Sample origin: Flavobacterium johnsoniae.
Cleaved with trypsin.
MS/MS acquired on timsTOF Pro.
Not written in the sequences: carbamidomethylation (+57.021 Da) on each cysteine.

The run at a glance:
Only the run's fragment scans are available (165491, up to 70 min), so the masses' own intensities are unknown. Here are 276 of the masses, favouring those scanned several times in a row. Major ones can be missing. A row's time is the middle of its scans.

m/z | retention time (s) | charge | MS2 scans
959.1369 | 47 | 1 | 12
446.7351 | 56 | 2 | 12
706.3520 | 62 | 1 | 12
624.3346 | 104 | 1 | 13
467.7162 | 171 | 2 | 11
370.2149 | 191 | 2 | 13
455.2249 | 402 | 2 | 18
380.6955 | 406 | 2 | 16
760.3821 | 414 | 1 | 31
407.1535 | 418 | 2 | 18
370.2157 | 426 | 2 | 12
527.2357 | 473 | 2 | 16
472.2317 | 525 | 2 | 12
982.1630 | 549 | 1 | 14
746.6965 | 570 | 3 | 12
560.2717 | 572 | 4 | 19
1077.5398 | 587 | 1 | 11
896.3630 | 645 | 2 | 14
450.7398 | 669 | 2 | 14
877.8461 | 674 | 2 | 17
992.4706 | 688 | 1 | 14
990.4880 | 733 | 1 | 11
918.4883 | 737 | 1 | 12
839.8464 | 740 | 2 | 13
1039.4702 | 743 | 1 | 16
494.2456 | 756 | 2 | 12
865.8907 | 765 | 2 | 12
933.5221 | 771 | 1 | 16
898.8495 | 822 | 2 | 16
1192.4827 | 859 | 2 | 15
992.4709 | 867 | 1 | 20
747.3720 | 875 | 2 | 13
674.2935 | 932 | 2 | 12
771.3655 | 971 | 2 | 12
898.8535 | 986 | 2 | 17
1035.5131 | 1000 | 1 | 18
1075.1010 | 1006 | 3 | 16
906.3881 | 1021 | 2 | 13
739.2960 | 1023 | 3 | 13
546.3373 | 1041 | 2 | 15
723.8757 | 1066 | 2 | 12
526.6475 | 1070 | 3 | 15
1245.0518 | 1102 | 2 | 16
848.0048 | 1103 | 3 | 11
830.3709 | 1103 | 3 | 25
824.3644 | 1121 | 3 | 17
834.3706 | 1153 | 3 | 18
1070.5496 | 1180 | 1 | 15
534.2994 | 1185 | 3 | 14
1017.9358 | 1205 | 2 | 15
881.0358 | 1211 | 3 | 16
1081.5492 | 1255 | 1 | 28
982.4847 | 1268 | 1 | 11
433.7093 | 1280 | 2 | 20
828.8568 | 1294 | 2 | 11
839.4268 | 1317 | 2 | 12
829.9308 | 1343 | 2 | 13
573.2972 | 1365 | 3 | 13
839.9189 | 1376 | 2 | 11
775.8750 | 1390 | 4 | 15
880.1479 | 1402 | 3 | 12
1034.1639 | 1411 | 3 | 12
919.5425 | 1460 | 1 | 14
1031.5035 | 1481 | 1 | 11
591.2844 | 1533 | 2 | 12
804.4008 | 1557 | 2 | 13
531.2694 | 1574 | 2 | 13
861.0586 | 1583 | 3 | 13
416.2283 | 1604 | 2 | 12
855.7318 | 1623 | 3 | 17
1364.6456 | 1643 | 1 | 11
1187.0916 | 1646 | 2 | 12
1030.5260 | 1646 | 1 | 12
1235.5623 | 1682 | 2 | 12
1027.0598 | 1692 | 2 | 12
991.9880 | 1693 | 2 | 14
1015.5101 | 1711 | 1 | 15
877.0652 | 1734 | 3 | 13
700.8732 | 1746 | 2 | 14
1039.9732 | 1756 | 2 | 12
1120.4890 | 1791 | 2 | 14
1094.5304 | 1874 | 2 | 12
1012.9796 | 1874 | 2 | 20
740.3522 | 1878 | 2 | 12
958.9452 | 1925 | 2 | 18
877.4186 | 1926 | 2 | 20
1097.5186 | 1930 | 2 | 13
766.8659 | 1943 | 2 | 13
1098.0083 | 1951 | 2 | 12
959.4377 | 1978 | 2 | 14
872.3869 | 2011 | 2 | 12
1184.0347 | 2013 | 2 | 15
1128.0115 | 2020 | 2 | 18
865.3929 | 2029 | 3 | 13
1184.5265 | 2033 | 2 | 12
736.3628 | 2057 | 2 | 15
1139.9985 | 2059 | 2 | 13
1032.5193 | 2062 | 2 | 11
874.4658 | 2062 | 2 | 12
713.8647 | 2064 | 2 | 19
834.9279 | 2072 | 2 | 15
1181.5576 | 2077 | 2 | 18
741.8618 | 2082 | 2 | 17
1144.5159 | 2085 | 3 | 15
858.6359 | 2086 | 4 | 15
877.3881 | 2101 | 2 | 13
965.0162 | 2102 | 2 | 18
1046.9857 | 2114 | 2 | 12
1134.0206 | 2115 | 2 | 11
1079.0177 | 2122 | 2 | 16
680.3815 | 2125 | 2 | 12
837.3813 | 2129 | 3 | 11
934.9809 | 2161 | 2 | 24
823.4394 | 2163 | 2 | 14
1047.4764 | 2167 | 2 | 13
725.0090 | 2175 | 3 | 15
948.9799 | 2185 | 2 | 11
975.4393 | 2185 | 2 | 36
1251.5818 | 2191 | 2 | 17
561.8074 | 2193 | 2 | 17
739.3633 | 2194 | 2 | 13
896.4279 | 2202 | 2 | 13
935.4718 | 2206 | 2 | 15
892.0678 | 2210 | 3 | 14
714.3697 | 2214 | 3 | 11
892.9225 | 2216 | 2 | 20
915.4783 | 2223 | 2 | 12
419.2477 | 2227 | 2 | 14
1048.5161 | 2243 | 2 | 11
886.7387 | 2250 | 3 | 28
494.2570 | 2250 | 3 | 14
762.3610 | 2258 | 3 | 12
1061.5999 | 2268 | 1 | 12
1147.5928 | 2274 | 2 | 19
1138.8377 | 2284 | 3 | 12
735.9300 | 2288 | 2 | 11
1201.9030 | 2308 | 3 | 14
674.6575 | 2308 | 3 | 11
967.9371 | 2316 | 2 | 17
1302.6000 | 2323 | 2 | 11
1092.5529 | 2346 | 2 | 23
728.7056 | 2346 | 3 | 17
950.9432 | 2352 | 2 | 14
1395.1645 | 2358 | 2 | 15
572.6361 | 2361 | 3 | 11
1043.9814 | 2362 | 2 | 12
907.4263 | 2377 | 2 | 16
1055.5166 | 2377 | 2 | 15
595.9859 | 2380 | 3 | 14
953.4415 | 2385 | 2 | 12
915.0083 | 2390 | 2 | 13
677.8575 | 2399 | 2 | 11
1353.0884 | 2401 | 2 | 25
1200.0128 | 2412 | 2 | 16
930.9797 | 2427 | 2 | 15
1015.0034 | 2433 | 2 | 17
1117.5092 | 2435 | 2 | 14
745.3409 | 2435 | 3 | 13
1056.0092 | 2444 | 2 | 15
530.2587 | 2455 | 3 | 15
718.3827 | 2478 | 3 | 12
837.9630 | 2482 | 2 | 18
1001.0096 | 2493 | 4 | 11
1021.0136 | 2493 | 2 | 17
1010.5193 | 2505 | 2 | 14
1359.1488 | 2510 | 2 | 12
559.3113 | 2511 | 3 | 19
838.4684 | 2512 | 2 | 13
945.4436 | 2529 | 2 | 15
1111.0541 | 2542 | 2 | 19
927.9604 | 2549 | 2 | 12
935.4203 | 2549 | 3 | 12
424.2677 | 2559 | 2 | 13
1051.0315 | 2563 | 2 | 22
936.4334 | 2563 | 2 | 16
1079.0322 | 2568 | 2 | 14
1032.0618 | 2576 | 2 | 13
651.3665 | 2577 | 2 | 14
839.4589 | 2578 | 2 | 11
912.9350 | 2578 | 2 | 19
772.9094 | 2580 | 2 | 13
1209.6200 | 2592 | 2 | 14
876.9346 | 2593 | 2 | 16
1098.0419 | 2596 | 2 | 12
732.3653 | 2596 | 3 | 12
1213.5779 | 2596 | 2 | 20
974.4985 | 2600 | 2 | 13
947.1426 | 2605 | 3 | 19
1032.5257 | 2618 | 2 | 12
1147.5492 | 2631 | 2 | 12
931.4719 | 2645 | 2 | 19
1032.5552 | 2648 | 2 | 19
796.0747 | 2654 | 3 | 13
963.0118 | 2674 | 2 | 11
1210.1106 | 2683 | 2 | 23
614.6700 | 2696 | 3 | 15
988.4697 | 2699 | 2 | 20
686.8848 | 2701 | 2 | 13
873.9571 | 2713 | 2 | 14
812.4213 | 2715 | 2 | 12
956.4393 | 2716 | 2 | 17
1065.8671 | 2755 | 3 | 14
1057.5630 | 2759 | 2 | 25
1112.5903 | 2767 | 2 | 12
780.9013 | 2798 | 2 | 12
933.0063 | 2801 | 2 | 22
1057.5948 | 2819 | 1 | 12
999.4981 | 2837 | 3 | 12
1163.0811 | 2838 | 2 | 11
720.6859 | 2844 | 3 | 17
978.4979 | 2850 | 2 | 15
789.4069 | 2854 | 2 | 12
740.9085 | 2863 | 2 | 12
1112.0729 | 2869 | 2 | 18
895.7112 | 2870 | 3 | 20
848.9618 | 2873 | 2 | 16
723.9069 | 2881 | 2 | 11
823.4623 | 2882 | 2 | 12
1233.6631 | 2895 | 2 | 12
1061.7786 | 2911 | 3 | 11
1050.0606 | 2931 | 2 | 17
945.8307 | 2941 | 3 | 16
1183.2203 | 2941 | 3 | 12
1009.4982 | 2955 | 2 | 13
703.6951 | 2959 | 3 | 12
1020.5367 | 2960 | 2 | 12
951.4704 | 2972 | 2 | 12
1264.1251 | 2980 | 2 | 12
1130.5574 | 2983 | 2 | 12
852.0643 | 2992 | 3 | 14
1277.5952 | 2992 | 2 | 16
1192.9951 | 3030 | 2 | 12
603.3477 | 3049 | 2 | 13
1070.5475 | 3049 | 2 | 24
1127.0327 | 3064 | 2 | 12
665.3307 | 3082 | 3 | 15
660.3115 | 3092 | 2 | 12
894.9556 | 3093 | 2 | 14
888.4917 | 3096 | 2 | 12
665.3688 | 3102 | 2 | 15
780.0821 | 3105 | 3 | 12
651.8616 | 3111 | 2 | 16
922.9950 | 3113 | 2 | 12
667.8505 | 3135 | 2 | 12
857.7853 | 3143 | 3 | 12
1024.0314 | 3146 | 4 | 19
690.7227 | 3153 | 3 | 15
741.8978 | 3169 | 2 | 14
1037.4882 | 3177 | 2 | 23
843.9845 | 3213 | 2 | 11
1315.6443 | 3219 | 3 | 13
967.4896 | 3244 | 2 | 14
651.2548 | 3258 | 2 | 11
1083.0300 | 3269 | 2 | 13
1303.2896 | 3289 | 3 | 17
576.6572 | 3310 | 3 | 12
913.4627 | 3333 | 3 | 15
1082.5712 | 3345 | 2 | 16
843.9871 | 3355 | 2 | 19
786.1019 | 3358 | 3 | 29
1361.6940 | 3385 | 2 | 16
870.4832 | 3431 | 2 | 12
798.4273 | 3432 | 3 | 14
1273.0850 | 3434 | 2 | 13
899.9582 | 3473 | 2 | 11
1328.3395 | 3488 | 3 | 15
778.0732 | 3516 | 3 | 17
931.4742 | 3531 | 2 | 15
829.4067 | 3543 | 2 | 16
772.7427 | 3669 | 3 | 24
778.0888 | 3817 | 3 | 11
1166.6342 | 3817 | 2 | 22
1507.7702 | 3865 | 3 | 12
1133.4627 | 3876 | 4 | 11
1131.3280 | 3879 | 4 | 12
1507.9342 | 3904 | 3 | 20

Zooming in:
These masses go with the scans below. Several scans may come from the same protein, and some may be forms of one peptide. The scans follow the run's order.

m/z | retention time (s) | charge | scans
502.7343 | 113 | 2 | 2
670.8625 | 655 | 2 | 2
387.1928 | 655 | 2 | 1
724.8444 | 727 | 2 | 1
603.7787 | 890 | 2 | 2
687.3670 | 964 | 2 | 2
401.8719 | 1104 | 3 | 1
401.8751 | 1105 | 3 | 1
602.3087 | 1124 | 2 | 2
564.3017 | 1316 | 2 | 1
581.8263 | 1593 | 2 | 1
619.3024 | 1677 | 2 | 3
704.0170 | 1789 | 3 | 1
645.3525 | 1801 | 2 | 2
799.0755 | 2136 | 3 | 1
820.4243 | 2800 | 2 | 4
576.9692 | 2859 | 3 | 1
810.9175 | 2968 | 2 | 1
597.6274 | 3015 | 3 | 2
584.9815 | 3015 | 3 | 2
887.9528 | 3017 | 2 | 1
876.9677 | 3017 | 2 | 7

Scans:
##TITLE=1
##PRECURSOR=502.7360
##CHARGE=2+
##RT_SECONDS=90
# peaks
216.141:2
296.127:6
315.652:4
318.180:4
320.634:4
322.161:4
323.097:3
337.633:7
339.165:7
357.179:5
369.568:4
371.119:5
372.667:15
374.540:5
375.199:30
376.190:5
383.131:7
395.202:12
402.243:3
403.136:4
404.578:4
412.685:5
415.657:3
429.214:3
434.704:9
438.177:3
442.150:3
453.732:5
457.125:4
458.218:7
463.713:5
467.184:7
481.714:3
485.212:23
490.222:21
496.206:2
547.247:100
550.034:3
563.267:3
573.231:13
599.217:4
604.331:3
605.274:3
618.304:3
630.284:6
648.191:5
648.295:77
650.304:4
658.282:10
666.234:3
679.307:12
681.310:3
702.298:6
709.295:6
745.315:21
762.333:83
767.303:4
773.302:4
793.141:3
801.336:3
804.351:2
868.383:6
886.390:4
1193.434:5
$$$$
Likeliest peptide: ELNTGDGGGGK
Reliability: 0.99
Protein: Biopolymer transporter ExbD (Fjoh_0491, A5FMP2)
Peak labels: {"y8-H2O^2+": 315.652, "y4": 318.180, "b3-H2O": 339.165, "b3": 357.179, "y9-H2O^2+": 372.667, "y5": 375.199, "y10-H2O^2+": 429.214, "b4": 458.218, "y6": 490.222, "y7": 547.247, "b6": 630.284, "y8": 648.295, "y9-NH3": 745.315, "y9": 762.333, "b9": 801.336}

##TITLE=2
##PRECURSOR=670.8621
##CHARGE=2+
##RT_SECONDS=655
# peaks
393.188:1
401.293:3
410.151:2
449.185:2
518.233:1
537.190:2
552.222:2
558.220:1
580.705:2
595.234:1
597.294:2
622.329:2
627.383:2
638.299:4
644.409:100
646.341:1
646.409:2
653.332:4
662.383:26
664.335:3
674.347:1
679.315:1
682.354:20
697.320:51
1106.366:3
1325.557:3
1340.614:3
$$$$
Likeliest peptide: not identified

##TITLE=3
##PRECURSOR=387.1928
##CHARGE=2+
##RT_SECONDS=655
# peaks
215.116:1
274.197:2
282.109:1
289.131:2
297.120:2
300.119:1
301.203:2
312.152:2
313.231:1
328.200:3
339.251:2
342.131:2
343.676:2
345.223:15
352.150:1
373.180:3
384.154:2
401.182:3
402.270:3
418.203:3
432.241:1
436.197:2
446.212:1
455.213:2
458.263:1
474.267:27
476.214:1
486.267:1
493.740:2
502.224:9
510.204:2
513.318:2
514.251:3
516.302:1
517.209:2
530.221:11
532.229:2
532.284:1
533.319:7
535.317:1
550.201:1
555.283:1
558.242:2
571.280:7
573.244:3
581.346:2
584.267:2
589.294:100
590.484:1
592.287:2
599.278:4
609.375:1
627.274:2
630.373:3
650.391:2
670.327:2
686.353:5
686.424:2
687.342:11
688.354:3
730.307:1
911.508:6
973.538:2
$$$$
Likeliest peptide: SPDEIGR
Reliability: 0.99
Protein: Metallophosphoesterase (Fjoh_4929, A5FA43)
Peak labels: {"y2-NH3": 215.116, "b3-H2O": 282.109, "b3": 300.119, "y3-NH3": 328.200, "int. PDE": 342.131, "y6^2+": 343.676, "y3": 345.223, "int. PDEI": 455.213, "y4": 474.267, "y5-H2O": 571.280, "y5": 589.294, "b6": 599.278, "y6": 686.353}

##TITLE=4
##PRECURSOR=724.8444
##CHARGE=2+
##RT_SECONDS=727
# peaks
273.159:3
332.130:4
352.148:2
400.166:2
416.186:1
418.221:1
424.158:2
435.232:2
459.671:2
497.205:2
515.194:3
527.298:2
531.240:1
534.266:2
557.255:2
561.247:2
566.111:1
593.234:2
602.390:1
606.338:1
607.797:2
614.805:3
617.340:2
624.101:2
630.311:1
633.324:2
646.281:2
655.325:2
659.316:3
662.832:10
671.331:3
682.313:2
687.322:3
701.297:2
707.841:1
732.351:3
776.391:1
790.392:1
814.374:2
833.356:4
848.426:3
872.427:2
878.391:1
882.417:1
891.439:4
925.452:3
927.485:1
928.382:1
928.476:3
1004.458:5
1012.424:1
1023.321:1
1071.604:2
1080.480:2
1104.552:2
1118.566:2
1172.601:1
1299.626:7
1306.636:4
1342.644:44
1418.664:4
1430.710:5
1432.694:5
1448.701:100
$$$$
Likeliest peptide: MAELNTGDGGGGKGGK
Reliability: 0.90
Protein: Biopolymer transporter ExbD (Fjoh_0491, A5FMP2)
Peak labels: {"b3": 332.130, "y14-H2O^2+": 614.805, "y8": 617.340, "y15^2+": 659.316, "y9": 732.351, "y11-H2O": 872.427, "b10-H2O": 928.382, "y12": 1004.458, "y15-H2O": 1299.626}

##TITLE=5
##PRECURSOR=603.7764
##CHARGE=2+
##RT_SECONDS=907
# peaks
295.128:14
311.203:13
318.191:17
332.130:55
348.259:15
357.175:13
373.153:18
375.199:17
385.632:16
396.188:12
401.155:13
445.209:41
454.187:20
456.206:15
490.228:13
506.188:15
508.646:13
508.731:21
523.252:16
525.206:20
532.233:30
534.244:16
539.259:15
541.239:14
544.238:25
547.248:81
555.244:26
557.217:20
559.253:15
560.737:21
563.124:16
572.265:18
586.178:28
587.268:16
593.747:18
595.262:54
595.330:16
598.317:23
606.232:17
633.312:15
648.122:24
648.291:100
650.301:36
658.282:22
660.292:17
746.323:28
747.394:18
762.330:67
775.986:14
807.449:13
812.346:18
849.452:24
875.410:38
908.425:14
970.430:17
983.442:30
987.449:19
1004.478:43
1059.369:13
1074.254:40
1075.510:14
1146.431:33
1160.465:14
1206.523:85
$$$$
Compared with scan 1, this peptide measures about 202.08 Da heavier. Shared peaks include scan 1's y5, y6, y7, y8 and y9. Shifted by that mass: scan 1's b3 to 559.253 (b5 here), b4 to 660.292 (b6 here).
Likeliest peptide: MAELNTGDGGGGK
Reliability: 0.99
Protein: Biopolymer transporter ExbD (Fjoh_0491, A5FMP2)
Peak labels: {"b3": 332.130, "int. ELN": 357.175, "y9-NH3^2+": 373.153, "y5": 375.199, "b4": 445.209, "y6": 490.228, "b5-H2O": 541.239, "y7": 547.248, "b5": 559.253, "precursor-NH3^2+": 595.262, "y8": 648.291, "b6": 660.292, "y9": 762.330, "y10": 875.410, "y11-NH3": 987.449, "y11": 1004.478, "y12": 1075.510}

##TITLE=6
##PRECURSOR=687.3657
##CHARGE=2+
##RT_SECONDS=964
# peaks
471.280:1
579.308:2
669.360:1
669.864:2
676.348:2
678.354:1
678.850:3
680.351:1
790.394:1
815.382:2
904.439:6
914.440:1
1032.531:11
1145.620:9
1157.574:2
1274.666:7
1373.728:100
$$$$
Likeliest peptide: VEIKNNSELEAK
Reliability: 0.99
Protein: DUF306 domain-containing protein (Fjoh_4623, A5FB06)
Peak labels: {"y6": 676.348, "precursor-H2O^2+": 678.354, "precursor-NH3^2+": 678.850, "y7": 790.394, "y8": 904.439, "b8": 914.440, "y9": 1032.531, "y10": 1145.620, "y11": 1274.666, "precursor": 1373.728}

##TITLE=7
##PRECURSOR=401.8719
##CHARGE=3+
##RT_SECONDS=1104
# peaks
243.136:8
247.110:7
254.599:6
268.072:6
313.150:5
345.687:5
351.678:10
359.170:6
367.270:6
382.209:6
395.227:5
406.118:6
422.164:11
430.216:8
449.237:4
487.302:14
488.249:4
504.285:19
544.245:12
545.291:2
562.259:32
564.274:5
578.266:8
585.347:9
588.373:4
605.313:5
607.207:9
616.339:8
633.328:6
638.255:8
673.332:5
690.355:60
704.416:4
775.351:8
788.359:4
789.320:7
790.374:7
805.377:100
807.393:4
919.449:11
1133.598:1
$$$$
Likeliest peptide: VWLDGENSRK
Reliability: 0.90
Protein: Metallophosphoesterase (Fjoh_4929, A5FA43)
Peak labels: {"y6^2+": 345.687, "y4": 504.285, "y5": 633.328, "y6-NH3": 673.332, "y6": 690.355, "y7-NH3": 788.359, "y7": 805.377}

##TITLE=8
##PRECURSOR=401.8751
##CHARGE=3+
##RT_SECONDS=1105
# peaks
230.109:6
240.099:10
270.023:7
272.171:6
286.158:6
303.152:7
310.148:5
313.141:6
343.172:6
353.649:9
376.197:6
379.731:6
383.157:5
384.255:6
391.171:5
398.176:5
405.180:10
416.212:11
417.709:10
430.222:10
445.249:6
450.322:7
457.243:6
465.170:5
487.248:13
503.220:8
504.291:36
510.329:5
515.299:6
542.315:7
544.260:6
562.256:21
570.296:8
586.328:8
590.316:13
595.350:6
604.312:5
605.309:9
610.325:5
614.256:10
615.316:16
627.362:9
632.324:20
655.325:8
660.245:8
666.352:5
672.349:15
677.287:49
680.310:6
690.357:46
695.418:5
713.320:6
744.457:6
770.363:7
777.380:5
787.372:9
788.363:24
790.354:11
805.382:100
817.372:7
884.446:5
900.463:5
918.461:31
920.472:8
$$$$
Same precursor as scan 7 and at about the same time. Shared peaks include that scan's y4, y6 and y7.
Likeliest peptide: VWLDGENSRK
Reliability: 0.90
Protein: Metallophosphoesterase (Fjoh_4929, A5FA43)
Peak labels: {"b2": 286.158, "y4": 504.291, "y9-NH3^2+": 544.260, "y5-H2O": 615.316, "y6-H2O": 672.349, "y6": 690.357, "y7-H2O": 787.372, "y7-NH3": 788.363, "y7": 805.382, "y8-H2O": 900.463, "y8": 918.461}

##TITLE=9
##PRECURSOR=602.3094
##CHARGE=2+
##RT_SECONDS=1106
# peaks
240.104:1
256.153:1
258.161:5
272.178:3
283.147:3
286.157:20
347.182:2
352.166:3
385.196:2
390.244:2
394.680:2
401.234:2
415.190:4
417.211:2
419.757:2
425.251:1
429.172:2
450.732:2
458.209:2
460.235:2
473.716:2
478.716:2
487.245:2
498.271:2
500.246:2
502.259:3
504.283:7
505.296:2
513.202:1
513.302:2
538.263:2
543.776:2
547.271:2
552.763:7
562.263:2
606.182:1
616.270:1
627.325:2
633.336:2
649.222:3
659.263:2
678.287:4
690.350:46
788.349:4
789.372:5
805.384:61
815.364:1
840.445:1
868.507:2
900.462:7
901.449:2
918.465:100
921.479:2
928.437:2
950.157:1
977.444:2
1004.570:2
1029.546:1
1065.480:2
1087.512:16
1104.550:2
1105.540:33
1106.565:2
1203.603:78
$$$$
The same neutral mass as scan 8, in a different charge state and at about the same time. The peaks in common include that scan's b2, y4, y6, y7 and y8.
Likeliest peptide: VWLDGENSRK
Reliability: 0.99
Protein: Metallophosphoesterase (Fjoh_4929, A5FA43)
Peak labels: {"a2": 258.161, "b2": 286.157, "y3": 390.244, "y7-NH3^2+": 394.680, "y8-H2O^2+": 450.732, "y4": 504.283, "y9-H2O^2+": 543.776, "y5": 633.336, "y6": 690.350, "y7-NH3": 788.349, "y7": 805.384, "y8-H2O": 900.462, "y8-NH3": 901.449, "y8": 918.465, "y9-NH3": 1087.512, "y9": 1104.550}

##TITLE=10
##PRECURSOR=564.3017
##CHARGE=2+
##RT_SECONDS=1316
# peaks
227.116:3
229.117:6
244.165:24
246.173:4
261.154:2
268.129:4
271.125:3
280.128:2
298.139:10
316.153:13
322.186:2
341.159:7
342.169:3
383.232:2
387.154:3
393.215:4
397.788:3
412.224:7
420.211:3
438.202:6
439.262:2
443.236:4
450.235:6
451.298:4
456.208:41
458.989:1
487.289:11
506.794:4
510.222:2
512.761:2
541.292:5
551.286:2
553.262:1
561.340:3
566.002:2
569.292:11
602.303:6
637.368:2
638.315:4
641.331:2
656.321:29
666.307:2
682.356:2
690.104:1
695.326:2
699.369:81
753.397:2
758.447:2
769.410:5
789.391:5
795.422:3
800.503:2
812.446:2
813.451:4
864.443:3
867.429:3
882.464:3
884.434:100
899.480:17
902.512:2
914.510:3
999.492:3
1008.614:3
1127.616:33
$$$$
Likeliest peptide: DLSLPDKDPK
Reliability: 0.99
Protein: Biopolymer transporter ExbD (Fjoh_0491, A5FMP2)
Peak labels: {"b2": 229.117, "y2": 244.165, "b3-H2O": 298.139, "b3": 316.153, "y3-NH3": 342.169, "int. PDKD": 456.208, "y4": 487.289, "y9^2+": 506.794, "int. PDKDP": 553.262, "y5": 602.303, "y6": 699.369, "b7": 769.410, "y7-NH3": 795.422, "y7": 812.446, "y8-NH3": 882.464, "b8": 884.434, "y8": 899.480}

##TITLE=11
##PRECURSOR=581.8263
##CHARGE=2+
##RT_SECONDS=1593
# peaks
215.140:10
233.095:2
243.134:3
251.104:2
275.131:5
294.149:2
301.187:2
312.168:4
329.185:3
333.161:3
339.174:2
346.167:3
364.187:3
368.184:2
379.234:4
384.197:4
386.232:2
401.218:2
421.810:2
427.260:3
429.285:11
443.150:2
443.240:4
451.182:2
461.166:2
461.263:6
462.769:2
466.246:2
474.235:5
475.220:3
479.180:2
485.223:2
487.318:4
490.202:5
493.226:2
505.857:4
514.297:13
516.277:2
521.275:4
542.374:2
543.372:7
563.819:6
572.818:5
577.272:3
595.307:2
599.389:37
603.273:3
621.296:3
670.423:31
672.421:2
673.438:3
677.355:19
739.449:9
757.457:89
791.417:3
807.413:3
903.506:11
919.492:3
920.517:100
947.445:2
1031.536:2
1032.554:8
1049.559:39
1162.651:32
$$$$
Likeliest peptide: LEYSAGLGKPK
Reliability: 0.99
Protein: Biopolymer transporter ExbD (Fjoh_0491, A5FMP2)
Peak labels: {"a2": 215.140, "b2": 243.134, "int. YS": 251.104, "int. SAGL": 329.185, "y8^2+": 379.234, "y4": 429.285, "int. EYSA": 451.182, "b4-H2O": 475.220, "b4": 493.226, "y10-H2O^2+": 516.277, "y5": 542.374, "precursor-H2O^2+": 572.818, "y6": 599.389, "b6-H2O": 603.273, "b6": 621.296, "y7": 670.423, "y8-H2O": 739.449, "y8": 757.457, "y9-NH3": 903.506, "b9": 919.492, "y9": 920.517, "y10-H2O": 1031.536, "y10-NH3": 1032.554, "y10": 1049.559, "precursor": 1162.651}

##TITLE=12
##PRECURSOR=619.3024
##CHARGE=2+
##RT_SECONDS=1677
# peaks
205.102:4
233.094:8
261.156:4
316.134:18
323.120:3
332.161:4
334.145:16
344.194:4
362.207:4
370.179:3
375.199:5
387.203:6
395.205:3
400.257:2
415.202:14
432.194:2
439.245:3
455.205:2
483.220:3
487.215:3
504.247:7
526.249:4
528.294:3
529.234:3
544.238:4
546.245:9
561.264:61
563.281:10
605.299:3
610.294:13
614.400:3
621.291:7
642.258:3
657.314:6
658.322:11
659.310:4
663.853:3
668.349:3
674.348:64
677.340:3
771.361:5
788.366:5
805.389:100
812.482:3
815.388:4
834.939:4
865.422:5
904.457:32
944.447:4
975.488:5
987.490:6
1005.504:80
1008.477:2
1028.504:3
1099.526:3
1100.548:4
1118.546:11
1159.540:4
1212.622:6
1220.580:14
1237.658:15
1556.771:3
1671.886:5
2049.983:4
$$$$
Likeliest peptide: TMTVMLGENNK
Reliability: 0.99
Protein: Biopolymer transporter ExbD (Fjoh_0491, A5FMP2)
Peak labels: {"a2": 205.102, "b2": 233.094, "y2": 261.156, "b3-H2O": 316.134, "b3": 334.145, "y3": 375.199, "b4-H2O": 415.202, "y4-NH3": 487.215, "y4": 504.247, "y5-NH3": 544.238, "b5-H2O": 546.245, "y5": 561.264, "precursor-H2O^2+": 610.294, "y6": 674.348, "b6": 677.340, "y7-NH3": 788.366, "y7": 805.389, "y8": 904.457, "y9-H2O": 987.490, "y9": 1005.504}

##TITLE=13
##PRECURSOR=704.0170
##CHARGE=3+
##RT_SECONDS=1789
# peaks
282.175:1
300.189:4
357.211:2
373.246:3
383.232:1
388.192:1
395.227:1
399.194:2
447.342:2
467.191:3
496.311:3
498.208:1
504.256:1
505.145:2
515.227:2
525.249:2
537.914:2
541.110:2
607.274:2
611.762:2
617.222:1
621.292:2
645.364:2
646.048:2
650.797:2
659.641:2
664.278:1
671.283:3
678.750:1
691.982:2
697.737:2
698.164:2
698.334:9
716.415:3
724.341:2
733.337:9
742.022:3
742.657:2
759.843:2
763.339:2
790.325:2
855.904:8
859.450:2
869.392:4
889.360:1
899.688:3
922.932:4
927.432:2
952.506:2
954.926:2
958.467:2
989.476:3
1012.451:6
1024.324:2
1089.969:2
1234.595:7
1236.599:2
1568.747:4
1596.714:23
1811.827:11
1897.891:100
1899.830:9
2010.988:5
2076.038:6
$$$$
Likeliest peptide: VISTLMACPQGNKEGEFTK
Reliability: 0.90
Protein: DUF306 domain-containing protein (Fjoh_4623, A5FB06)
Peak labels: {"b3": 300.189, "b4-H2O": 383.232, "y3": 395.227, "b5-H2O": 496.311, "b6": 645.364, "precursor-NH3^3+": 698.334, "b7": 716.415, "y13-H2O^2+": 724.341, "y13^2+": 733.337, "b17-H2O^2+": 922.932, "y11": 1234.595, "b15-H2O": 1568.747, "y14": 1596.714, "y17": 1897.891, "y18": 2010.988}

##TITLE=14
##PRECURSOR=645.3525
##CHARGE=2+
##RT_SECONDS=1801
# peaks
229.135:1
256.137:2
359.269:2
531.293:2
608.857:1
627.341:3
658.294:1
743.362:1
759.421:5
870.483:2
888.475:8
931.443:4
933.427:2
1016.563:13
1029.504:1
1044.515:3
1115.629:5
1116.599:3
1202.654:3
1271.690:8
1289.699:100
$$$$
Likeliest peptide: SSVKEDLGDLVK
Reliability: 0.99
Protein: Sugar (Glycoside-Pentoside-Hexuronide) transporter (SAMN05444388_12213, A0A1M5W2C2)
Peak labels: {"y3": 359.269, "y7": 759.421, "y8": 888.475, "b9": 931.443, "y9": 1016.563, "b10": 1044.515, "y10": 1115.629, "y11": 1202.654, "precursor": 1289.699}

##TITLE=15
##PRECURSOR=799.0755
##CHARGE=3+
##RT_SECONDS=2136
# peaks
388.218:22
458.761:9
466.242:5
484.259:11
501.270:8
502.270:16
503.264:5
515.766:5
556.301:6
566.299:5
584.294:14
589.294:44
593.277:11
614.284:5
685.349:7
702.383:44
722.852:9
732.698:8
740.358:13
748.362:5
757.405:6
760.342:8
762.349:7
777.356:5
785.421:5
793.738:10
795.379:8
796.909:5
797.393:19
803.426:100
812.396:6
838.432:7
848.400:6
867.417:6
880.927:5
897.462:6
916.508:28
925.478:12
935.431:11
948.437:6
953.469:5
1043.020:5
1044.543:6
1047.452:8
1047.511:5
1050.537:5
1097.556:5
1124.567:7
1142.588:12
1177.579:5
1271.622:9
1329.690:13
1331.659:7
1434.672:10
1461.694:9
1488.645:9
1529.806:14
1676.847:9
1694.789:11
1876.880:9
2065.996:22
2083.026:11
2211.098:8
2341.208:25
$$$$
Likeliest peptide: ALQSTTTYSIGNNQLTLSNPSGK
Reliability: 0.99
Protein: DUF306 domain-containing protein (Fjoh_4623, A5FB06)
Peak labels: {"y4": 388.218, "y9^2+": 458.761, "y5-H2O": 484.259, "b5": 501.270, "y5": 502.270, "b6-H2O": 584.294, "y6": 589.294, "b7-H2O": 685.349, "y7": 702.383, "y8-H2O": 785.421, "y8": 803.426, "y16-NH3^2+": 838.432, "b8-H2O": 848.400, "y17^2+": 897.462, "y9": 916.508, "b9-H2O": 935.431, "b9": 953.469, "y21-NH3^2+": 1097.556, "y13": 1329.690, "b14-H2O": 1461.694, "y15": 1529.806, "b16-NH3": 1676.847, "y20-NH3": 2065.996, "y20": 2083.026, "y21": 2211.098}

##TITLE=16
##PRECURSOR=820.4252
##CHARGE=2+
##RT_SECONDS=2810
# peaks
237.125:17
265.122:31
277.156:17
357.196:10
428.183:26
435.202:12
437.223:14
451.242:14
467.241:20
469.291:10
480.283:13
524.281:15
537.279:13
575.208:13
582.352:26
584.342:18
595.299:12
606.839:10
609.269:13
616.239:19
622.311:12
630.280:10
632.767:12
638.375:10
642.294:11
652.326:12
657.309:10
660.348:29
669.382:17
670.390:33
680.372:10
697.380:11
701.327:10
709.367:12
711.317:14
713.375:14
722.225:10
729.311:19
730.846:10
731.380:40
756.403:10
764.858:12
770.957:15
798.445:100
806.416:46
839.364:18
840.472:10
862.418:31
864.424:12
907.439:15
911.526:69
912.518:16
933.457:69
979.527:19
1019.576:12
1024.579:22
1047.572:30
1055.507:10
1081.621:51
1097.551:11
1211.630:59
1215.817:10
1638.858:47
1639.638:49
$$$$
Likeliest peptide: TYYMGLLESPIAGPK
Reliability: 0.99
Protein: Biopolymer transporter ExbD (Fjoh_0491, A5FMP2)
Peak labels: {"a2": 237.125, "b2": 265.122, "b3": 428.183, "y6": 582.352, "y12^2+": 606.839, "b5": 616.239, "y7": 669.382, "b6-H2O": 711.317, "y8": 798.445, "y9": 911.526, "y11": 1081.621}

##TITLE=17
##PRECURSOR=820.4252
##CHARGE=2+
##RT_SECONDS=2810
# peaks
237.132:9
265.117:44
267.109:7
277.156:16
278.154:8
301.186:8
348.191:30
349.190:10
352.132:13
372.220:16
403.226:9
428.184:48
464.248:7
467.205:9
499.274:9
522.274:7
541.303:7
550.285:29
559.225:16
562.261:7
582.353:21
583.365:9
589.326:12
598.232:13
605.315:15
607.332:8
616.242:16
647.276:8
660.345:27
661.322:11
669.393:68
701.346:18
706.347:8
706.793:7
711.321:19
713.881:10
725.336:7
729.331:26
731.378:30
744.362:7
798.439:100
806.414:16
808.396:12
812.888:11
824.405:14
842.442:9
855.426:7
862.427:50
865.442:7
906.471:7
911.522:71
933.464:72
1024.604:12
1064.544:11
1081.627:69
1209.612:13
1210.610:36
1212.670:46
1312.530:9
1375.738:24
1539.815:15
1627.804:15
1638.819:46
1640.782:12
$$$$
Same precursor as scan 16 and at about the same time. Recurring here: that scan's b2, b3, b5, y6, y7, y8, y9 and y11.
Likeliest peptide: TYYMGLLESPIAGPK
Reliability: 0.99
Protein: Biopolymer transporter ExbD (Fjoh_0491, A5FMP2)
Peak labels: {"b2": 265.117, "y3": 301.186, "int. YMG": 352.132, "y4": 372.220, "b3": 428.184, "b4": 559.225, "y6": 582.353, "b5-H2O": 598.232, "b5": 616.242, "y7": 669.393, "b6-H2O": 711.321, "b6": 729.331, "y8": 798.439, "b7-H2O": 824.405, "y9": 911.522, "y10": 1024.604, "y11": 1081.627, "y12": 1212.670, "y13": 1375.738}

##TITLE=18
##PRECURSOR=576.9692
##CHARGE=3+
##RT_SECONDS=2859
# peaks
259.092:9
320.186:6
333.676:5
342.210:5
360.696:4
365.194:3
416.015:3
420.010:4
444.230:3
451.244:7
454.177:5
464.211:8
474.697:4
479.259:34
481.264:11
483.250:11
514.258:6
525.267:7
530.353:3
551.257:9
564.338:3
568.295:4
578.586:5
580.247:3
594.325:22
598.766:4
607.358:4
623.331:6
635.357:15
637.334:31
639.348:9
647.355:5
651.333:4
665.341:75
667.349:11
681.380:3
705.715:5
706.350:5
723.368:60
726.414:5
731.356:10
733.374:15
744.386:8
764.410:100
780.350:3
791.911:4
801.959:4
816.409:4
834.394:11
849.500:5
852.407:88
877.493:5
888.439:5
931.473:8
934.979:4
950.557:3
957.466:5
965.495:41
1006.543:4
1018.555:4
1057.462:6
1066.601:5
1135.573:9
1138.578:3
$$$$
Likeliest peptide: LHDIWVLEELNGYK
Reliability: 0.99
Protein: DUF306 domain-containing protein (Fjoh_4623, A5FB06)
Peak labels: {"int. EE": 259.092, "y4-NH3": 464.211, "b4": 479.259, "y8^2+": 483.250, "b9^2+": 568.295, "y5": 594.325, "b5": 665.341, "y6-NH3": 706.350, "y6": 723.368, "b6": 764.410, "y7-H2O": 834.394, "a7": 849.500, "y7": 852.407, "b7": 877.493, "y8": 965.495, "b8": 1006.543, "b9": 1135.573}

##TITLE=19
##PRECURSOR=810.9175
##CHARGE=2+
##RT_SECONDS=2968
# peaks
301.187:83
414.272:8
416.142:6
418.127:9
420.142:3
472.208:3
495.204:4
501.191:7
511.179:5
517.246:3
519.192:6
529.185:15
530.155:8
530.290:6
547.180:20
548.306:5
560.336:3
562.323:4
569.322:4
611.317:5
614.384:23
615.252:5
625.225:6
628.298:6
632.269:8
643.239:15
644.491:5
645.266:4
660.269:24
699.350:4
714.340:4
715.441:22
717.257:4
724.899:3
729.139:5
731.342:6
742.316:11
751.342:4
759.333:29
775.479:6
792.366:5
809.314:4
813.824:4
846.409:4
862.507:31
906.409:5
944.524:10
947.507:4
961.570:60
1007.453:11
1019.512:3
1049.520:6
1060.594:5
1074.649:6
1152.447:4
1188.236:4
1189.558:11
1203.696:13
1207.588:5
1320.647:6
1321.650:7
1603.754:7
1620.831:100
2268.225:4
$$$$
Likeliest peptide: MGNDEIVFTSLIPGK
Reliability: 0.99
Protein: DUF306 domain-containing protein (Fjoh_4623, A5FB06)
Peak labels: {"y3": 301.187, "y4": 414.272, "int. GNDE": 416.142, "b5-NH3": 530.155, "b5": 547.180, "y6": 614.384, "a6": 632.269, "b6-NH3": 643.239, "b6": 660.269, "y7": 715.441, "a7": 731.342, "b7-NH3": 742.316, "b7": 759.333, "y8": 862.507, "b8": 906.409, "y9": 961.570, "b9": 1007.453, "y10": 1074.649, "b11-H2O": 1189.558, "y11": 1203.696, "b11": 1207.588, "b12": 1320.647, "b12 M+1": 1321.650, "precursor": 1620.831}

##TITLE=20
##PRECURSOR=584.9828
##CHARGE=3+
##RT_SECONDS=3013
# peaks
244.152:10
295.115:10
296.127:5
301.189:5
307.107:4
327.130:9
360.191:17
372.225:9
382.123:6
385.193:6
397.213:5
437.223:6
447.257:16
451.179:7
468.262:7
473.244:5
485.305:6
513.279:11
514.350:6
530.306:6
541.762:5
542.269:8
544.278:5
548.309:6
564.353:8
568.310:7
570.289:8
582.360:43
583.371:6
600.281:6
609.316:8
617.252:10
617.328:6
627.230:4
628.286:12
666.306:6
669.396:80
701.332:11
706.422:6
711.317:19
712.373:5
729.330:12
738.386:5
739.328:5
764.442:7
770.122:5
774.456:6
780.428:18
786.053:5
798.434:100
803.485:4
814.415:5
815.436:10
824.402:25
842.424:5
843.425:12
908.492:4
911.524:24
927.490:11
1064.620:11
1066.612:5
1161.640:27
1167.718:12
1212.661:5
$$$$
Relative to scan 16, this peptide measures about 113.09 Da heavier. Shared peaks include that scan's y6, y7, y8 and y9. Moved by the same mass: that scan's b5 to 729.330 (b6 here).
Likeliest peptide: LTYYMGLLESPIAGPK
Reliability: 0.99
Protein: Biopolymer transporter ExbD (Fjoh_0491, A5FMP2)
Peak labels: {"y3": 301.189, "b3-H2O": 360.191, "y4": 372.225, "y9-H2O^2+": 447.257, "y5": 485.305, "y6": 582.360, "y7": 669.396, "a6": 701.332, "b6-H2O": 711.317, "b6": 729.330, "y8-H2O": 780.428, "y8": 798.434, "a7": 814.415, "b7-H2O": 824.402, "b7": 842.424, "y9": 911.524, "y12": 1212.661}

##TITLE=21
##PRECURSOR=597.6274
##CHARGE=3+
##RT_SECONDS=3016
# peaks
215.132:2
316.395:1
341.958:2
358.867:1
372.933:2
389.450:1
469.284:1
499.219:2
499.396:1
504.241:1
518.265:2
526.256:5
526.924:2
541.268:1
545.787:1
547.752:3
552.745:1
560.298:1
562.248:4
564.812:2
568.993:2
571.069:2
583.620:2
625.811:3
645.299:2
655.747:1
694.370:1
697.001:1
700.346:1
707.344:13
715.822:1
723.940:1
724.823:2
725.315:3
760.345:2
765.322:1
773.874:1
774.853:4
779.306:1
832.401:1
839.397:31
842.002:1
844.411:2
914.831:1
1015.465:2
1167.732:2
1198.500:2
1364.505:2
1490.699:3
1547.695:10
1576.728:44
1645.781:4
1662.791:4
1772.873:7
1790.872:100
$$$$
Likeliest peptide: unidentified

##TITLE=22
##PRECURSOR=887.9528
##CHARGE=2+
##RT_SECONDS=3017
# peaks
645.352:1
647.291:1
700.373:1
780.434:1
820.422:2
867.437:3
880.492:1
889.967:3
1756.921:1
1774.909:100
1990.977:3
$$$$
Likeliest peptide: LTYYMGLLESPIAGPK with a sodium ion in place of a proton (+21.982 Da); the site is not settled
Reliability: 0.40
Protein: Biopolymer transporter ExbD (Fjoh_0491, A5FMP2), if the peptide is right
Peak labels: {"y8": 820.422, "precursor": 1774.909}

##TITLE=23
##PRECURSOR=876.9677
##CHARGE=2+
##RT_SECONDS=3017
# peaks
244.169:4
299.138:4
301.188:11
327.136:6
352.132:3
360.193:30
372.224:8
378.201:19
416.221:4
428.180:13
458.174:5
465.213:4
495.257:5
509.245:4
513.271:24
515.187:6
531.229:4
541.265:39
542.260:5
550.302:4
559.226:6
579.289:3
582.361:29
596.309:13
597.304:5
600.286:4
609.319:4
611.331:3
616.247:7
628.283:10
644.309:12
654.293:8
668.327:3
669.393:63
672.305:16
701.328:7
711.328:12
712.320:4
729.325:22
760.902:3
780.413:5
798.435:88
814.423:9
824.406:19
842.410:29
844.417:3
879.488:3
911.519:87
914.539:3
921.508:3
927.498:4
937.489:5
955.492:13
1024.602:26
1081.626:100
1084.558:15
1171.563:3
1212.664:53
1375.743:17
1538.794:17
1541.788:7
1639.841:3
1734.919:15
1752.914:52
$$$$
Same neutral mass as scan 20, at another charge and at about the same time. Recurring here: scan 20's b7, y3, y4, y6, y7, y8, y9 and y12.
Likeliest peptide: LTYYMGLLESPIAGPK
Reliability: 0.99
Protein: Biopolymer transporter ExbD (Fjoh_0491, A5FMP2)
Peak labels: {"int. YY-CO": 299.138, "y3": 301.188, "int. YY": 327.136, "int. YMG": 352.132, "b3-H2O": 360.193, "y4": 372.224, "b3": 378.201, "int. TYY": 428.180, "int. YYM": 458.174, "int. YMGL": 465.213, "a4": 513.271, "b4": 541.265, "int. TYYM": 559.226, "y6": 582.361, "a5": 644.309, "b5-H2O": 654.293, "y7": 669.393, "b5": 672.305, "a6": 701.328, "b6": 729.325, "y8": 798.435, "b7-H2O": 824.406, "b7": 842.410, "y9": 911.519, "a8": 927.498, "b8-H2O": 937.489, "b8": 955.492, "y10": 1024.602, "y11": 1081.626, "b10": 1171.563, "y12": 1212.664, "y14": 1538.794, "y15": 1639.841, "precursor": 1752.914}

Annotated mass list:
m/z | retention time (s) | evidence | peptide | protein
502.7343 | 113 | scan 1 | ELNTGDGGGGK | Biopolymer transporter ExbD (A5FMP2)
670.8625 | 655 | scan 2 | unknown | -
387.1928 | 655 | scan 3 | SPDEIGR | Metallophosphoesterase (A5FA43)
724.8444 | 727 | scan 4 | MAELNTGDGGGGKGGK | Biopolymer transporter ExbD (A5FMP2)
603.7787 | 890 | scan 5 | MAELNTGDGGGGK | Biopolymer transporter ExbD (A5FMP2)
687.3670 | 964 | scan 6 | VEIKNNSELEAK | DUF306 domain-containing protein (A5FB06)
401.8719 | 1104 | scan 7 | VWLDGENSRK | Metallophosphoesterase (A5FA43)
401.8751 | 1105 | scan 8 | VWLDGENSRK | Metallophosphoesterase (A5FA43)
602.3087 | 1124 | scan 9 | VWLDGENSRK | Metallophosphoesterase (A5FA43)
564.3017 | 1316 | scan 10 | DLSLPDKDPK | Biopolymer transporter ExbD (A5FMP2)
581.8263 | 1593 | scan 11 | LEYSAGLGKPK | Biopolymer transporter ExbD (A5FMP2)
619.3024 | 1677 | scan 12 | TMTVMLGENNK | Biopolymer transporter ExbD (A5FMP2)
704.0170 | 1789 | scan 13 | VISTLMACPQGNKEGEFTK | DUF306 domain-containing protein (A5FB06)
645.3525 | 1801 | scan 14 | SSVKEDLGDLVK | Sugar (Glycoside-Pentoside-Hexuronide) transporter (A0A1M5W2C2)
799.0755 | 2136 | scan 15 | ALQSTTTYSIGNNQLTLSNPSGK | DUF306 domain-containing protein (A5FB06)
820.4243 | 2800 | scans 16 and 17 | TYYMGLLESPIAGPK | Biopolymer transporter ExbD (A5FMP2)
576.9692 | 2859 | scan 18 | LHDIWVLEELNGYK | DUF306 domain-containing protein (A5FB06)
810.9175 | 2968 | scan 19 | MGNDEIVFTSLIPGK | DUF306 domain-containing protein (A5FB06)
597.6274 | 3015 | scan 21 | unknown | -
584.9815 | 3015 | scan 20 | LTYYMGLLESPIAGPK | Biopolymer transporter ExbD (A5FMP2)
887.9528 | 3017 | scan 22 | LTYYMGLLESPIAGPK with a sodium ion in place of a proton (+21.982 Da) (unlocalised) (only a guess) | Biopolymer transporter ExbD (A5FMP2), if the peptide is right
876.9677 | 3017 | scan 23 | LTYYMGLLESPIAGPK | Biopolymer transporter ExbD (A5FMP2)

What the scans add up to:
- Scans 1, 4, 5, 10, 11, 12, 16, 17, 20 and 23: 8 peptides of Biopolymer transporter ExbD (Fjoh_0491, A5FMP2). These scans cover residues 1-16, 55-64, 77-103 and 124-134 of its 184 residues. Scan 22 may belong here too.
- Scans 3, 7, 8 and 9: 2 peptides of Metallophosphoesterase (Fjoh_4929, A5FA43). These scans cover residues 1193-1202 and 1228-1234 of its 1243 residues.
- Scans 6, 13, 15, 18 and 19: 5 peptides of DUF306 domain-containing protein (Fjoh_4623, A5FB06). These scans cover residues 55-69, 123-134, 148-161 and 208-249 of its 257 residues.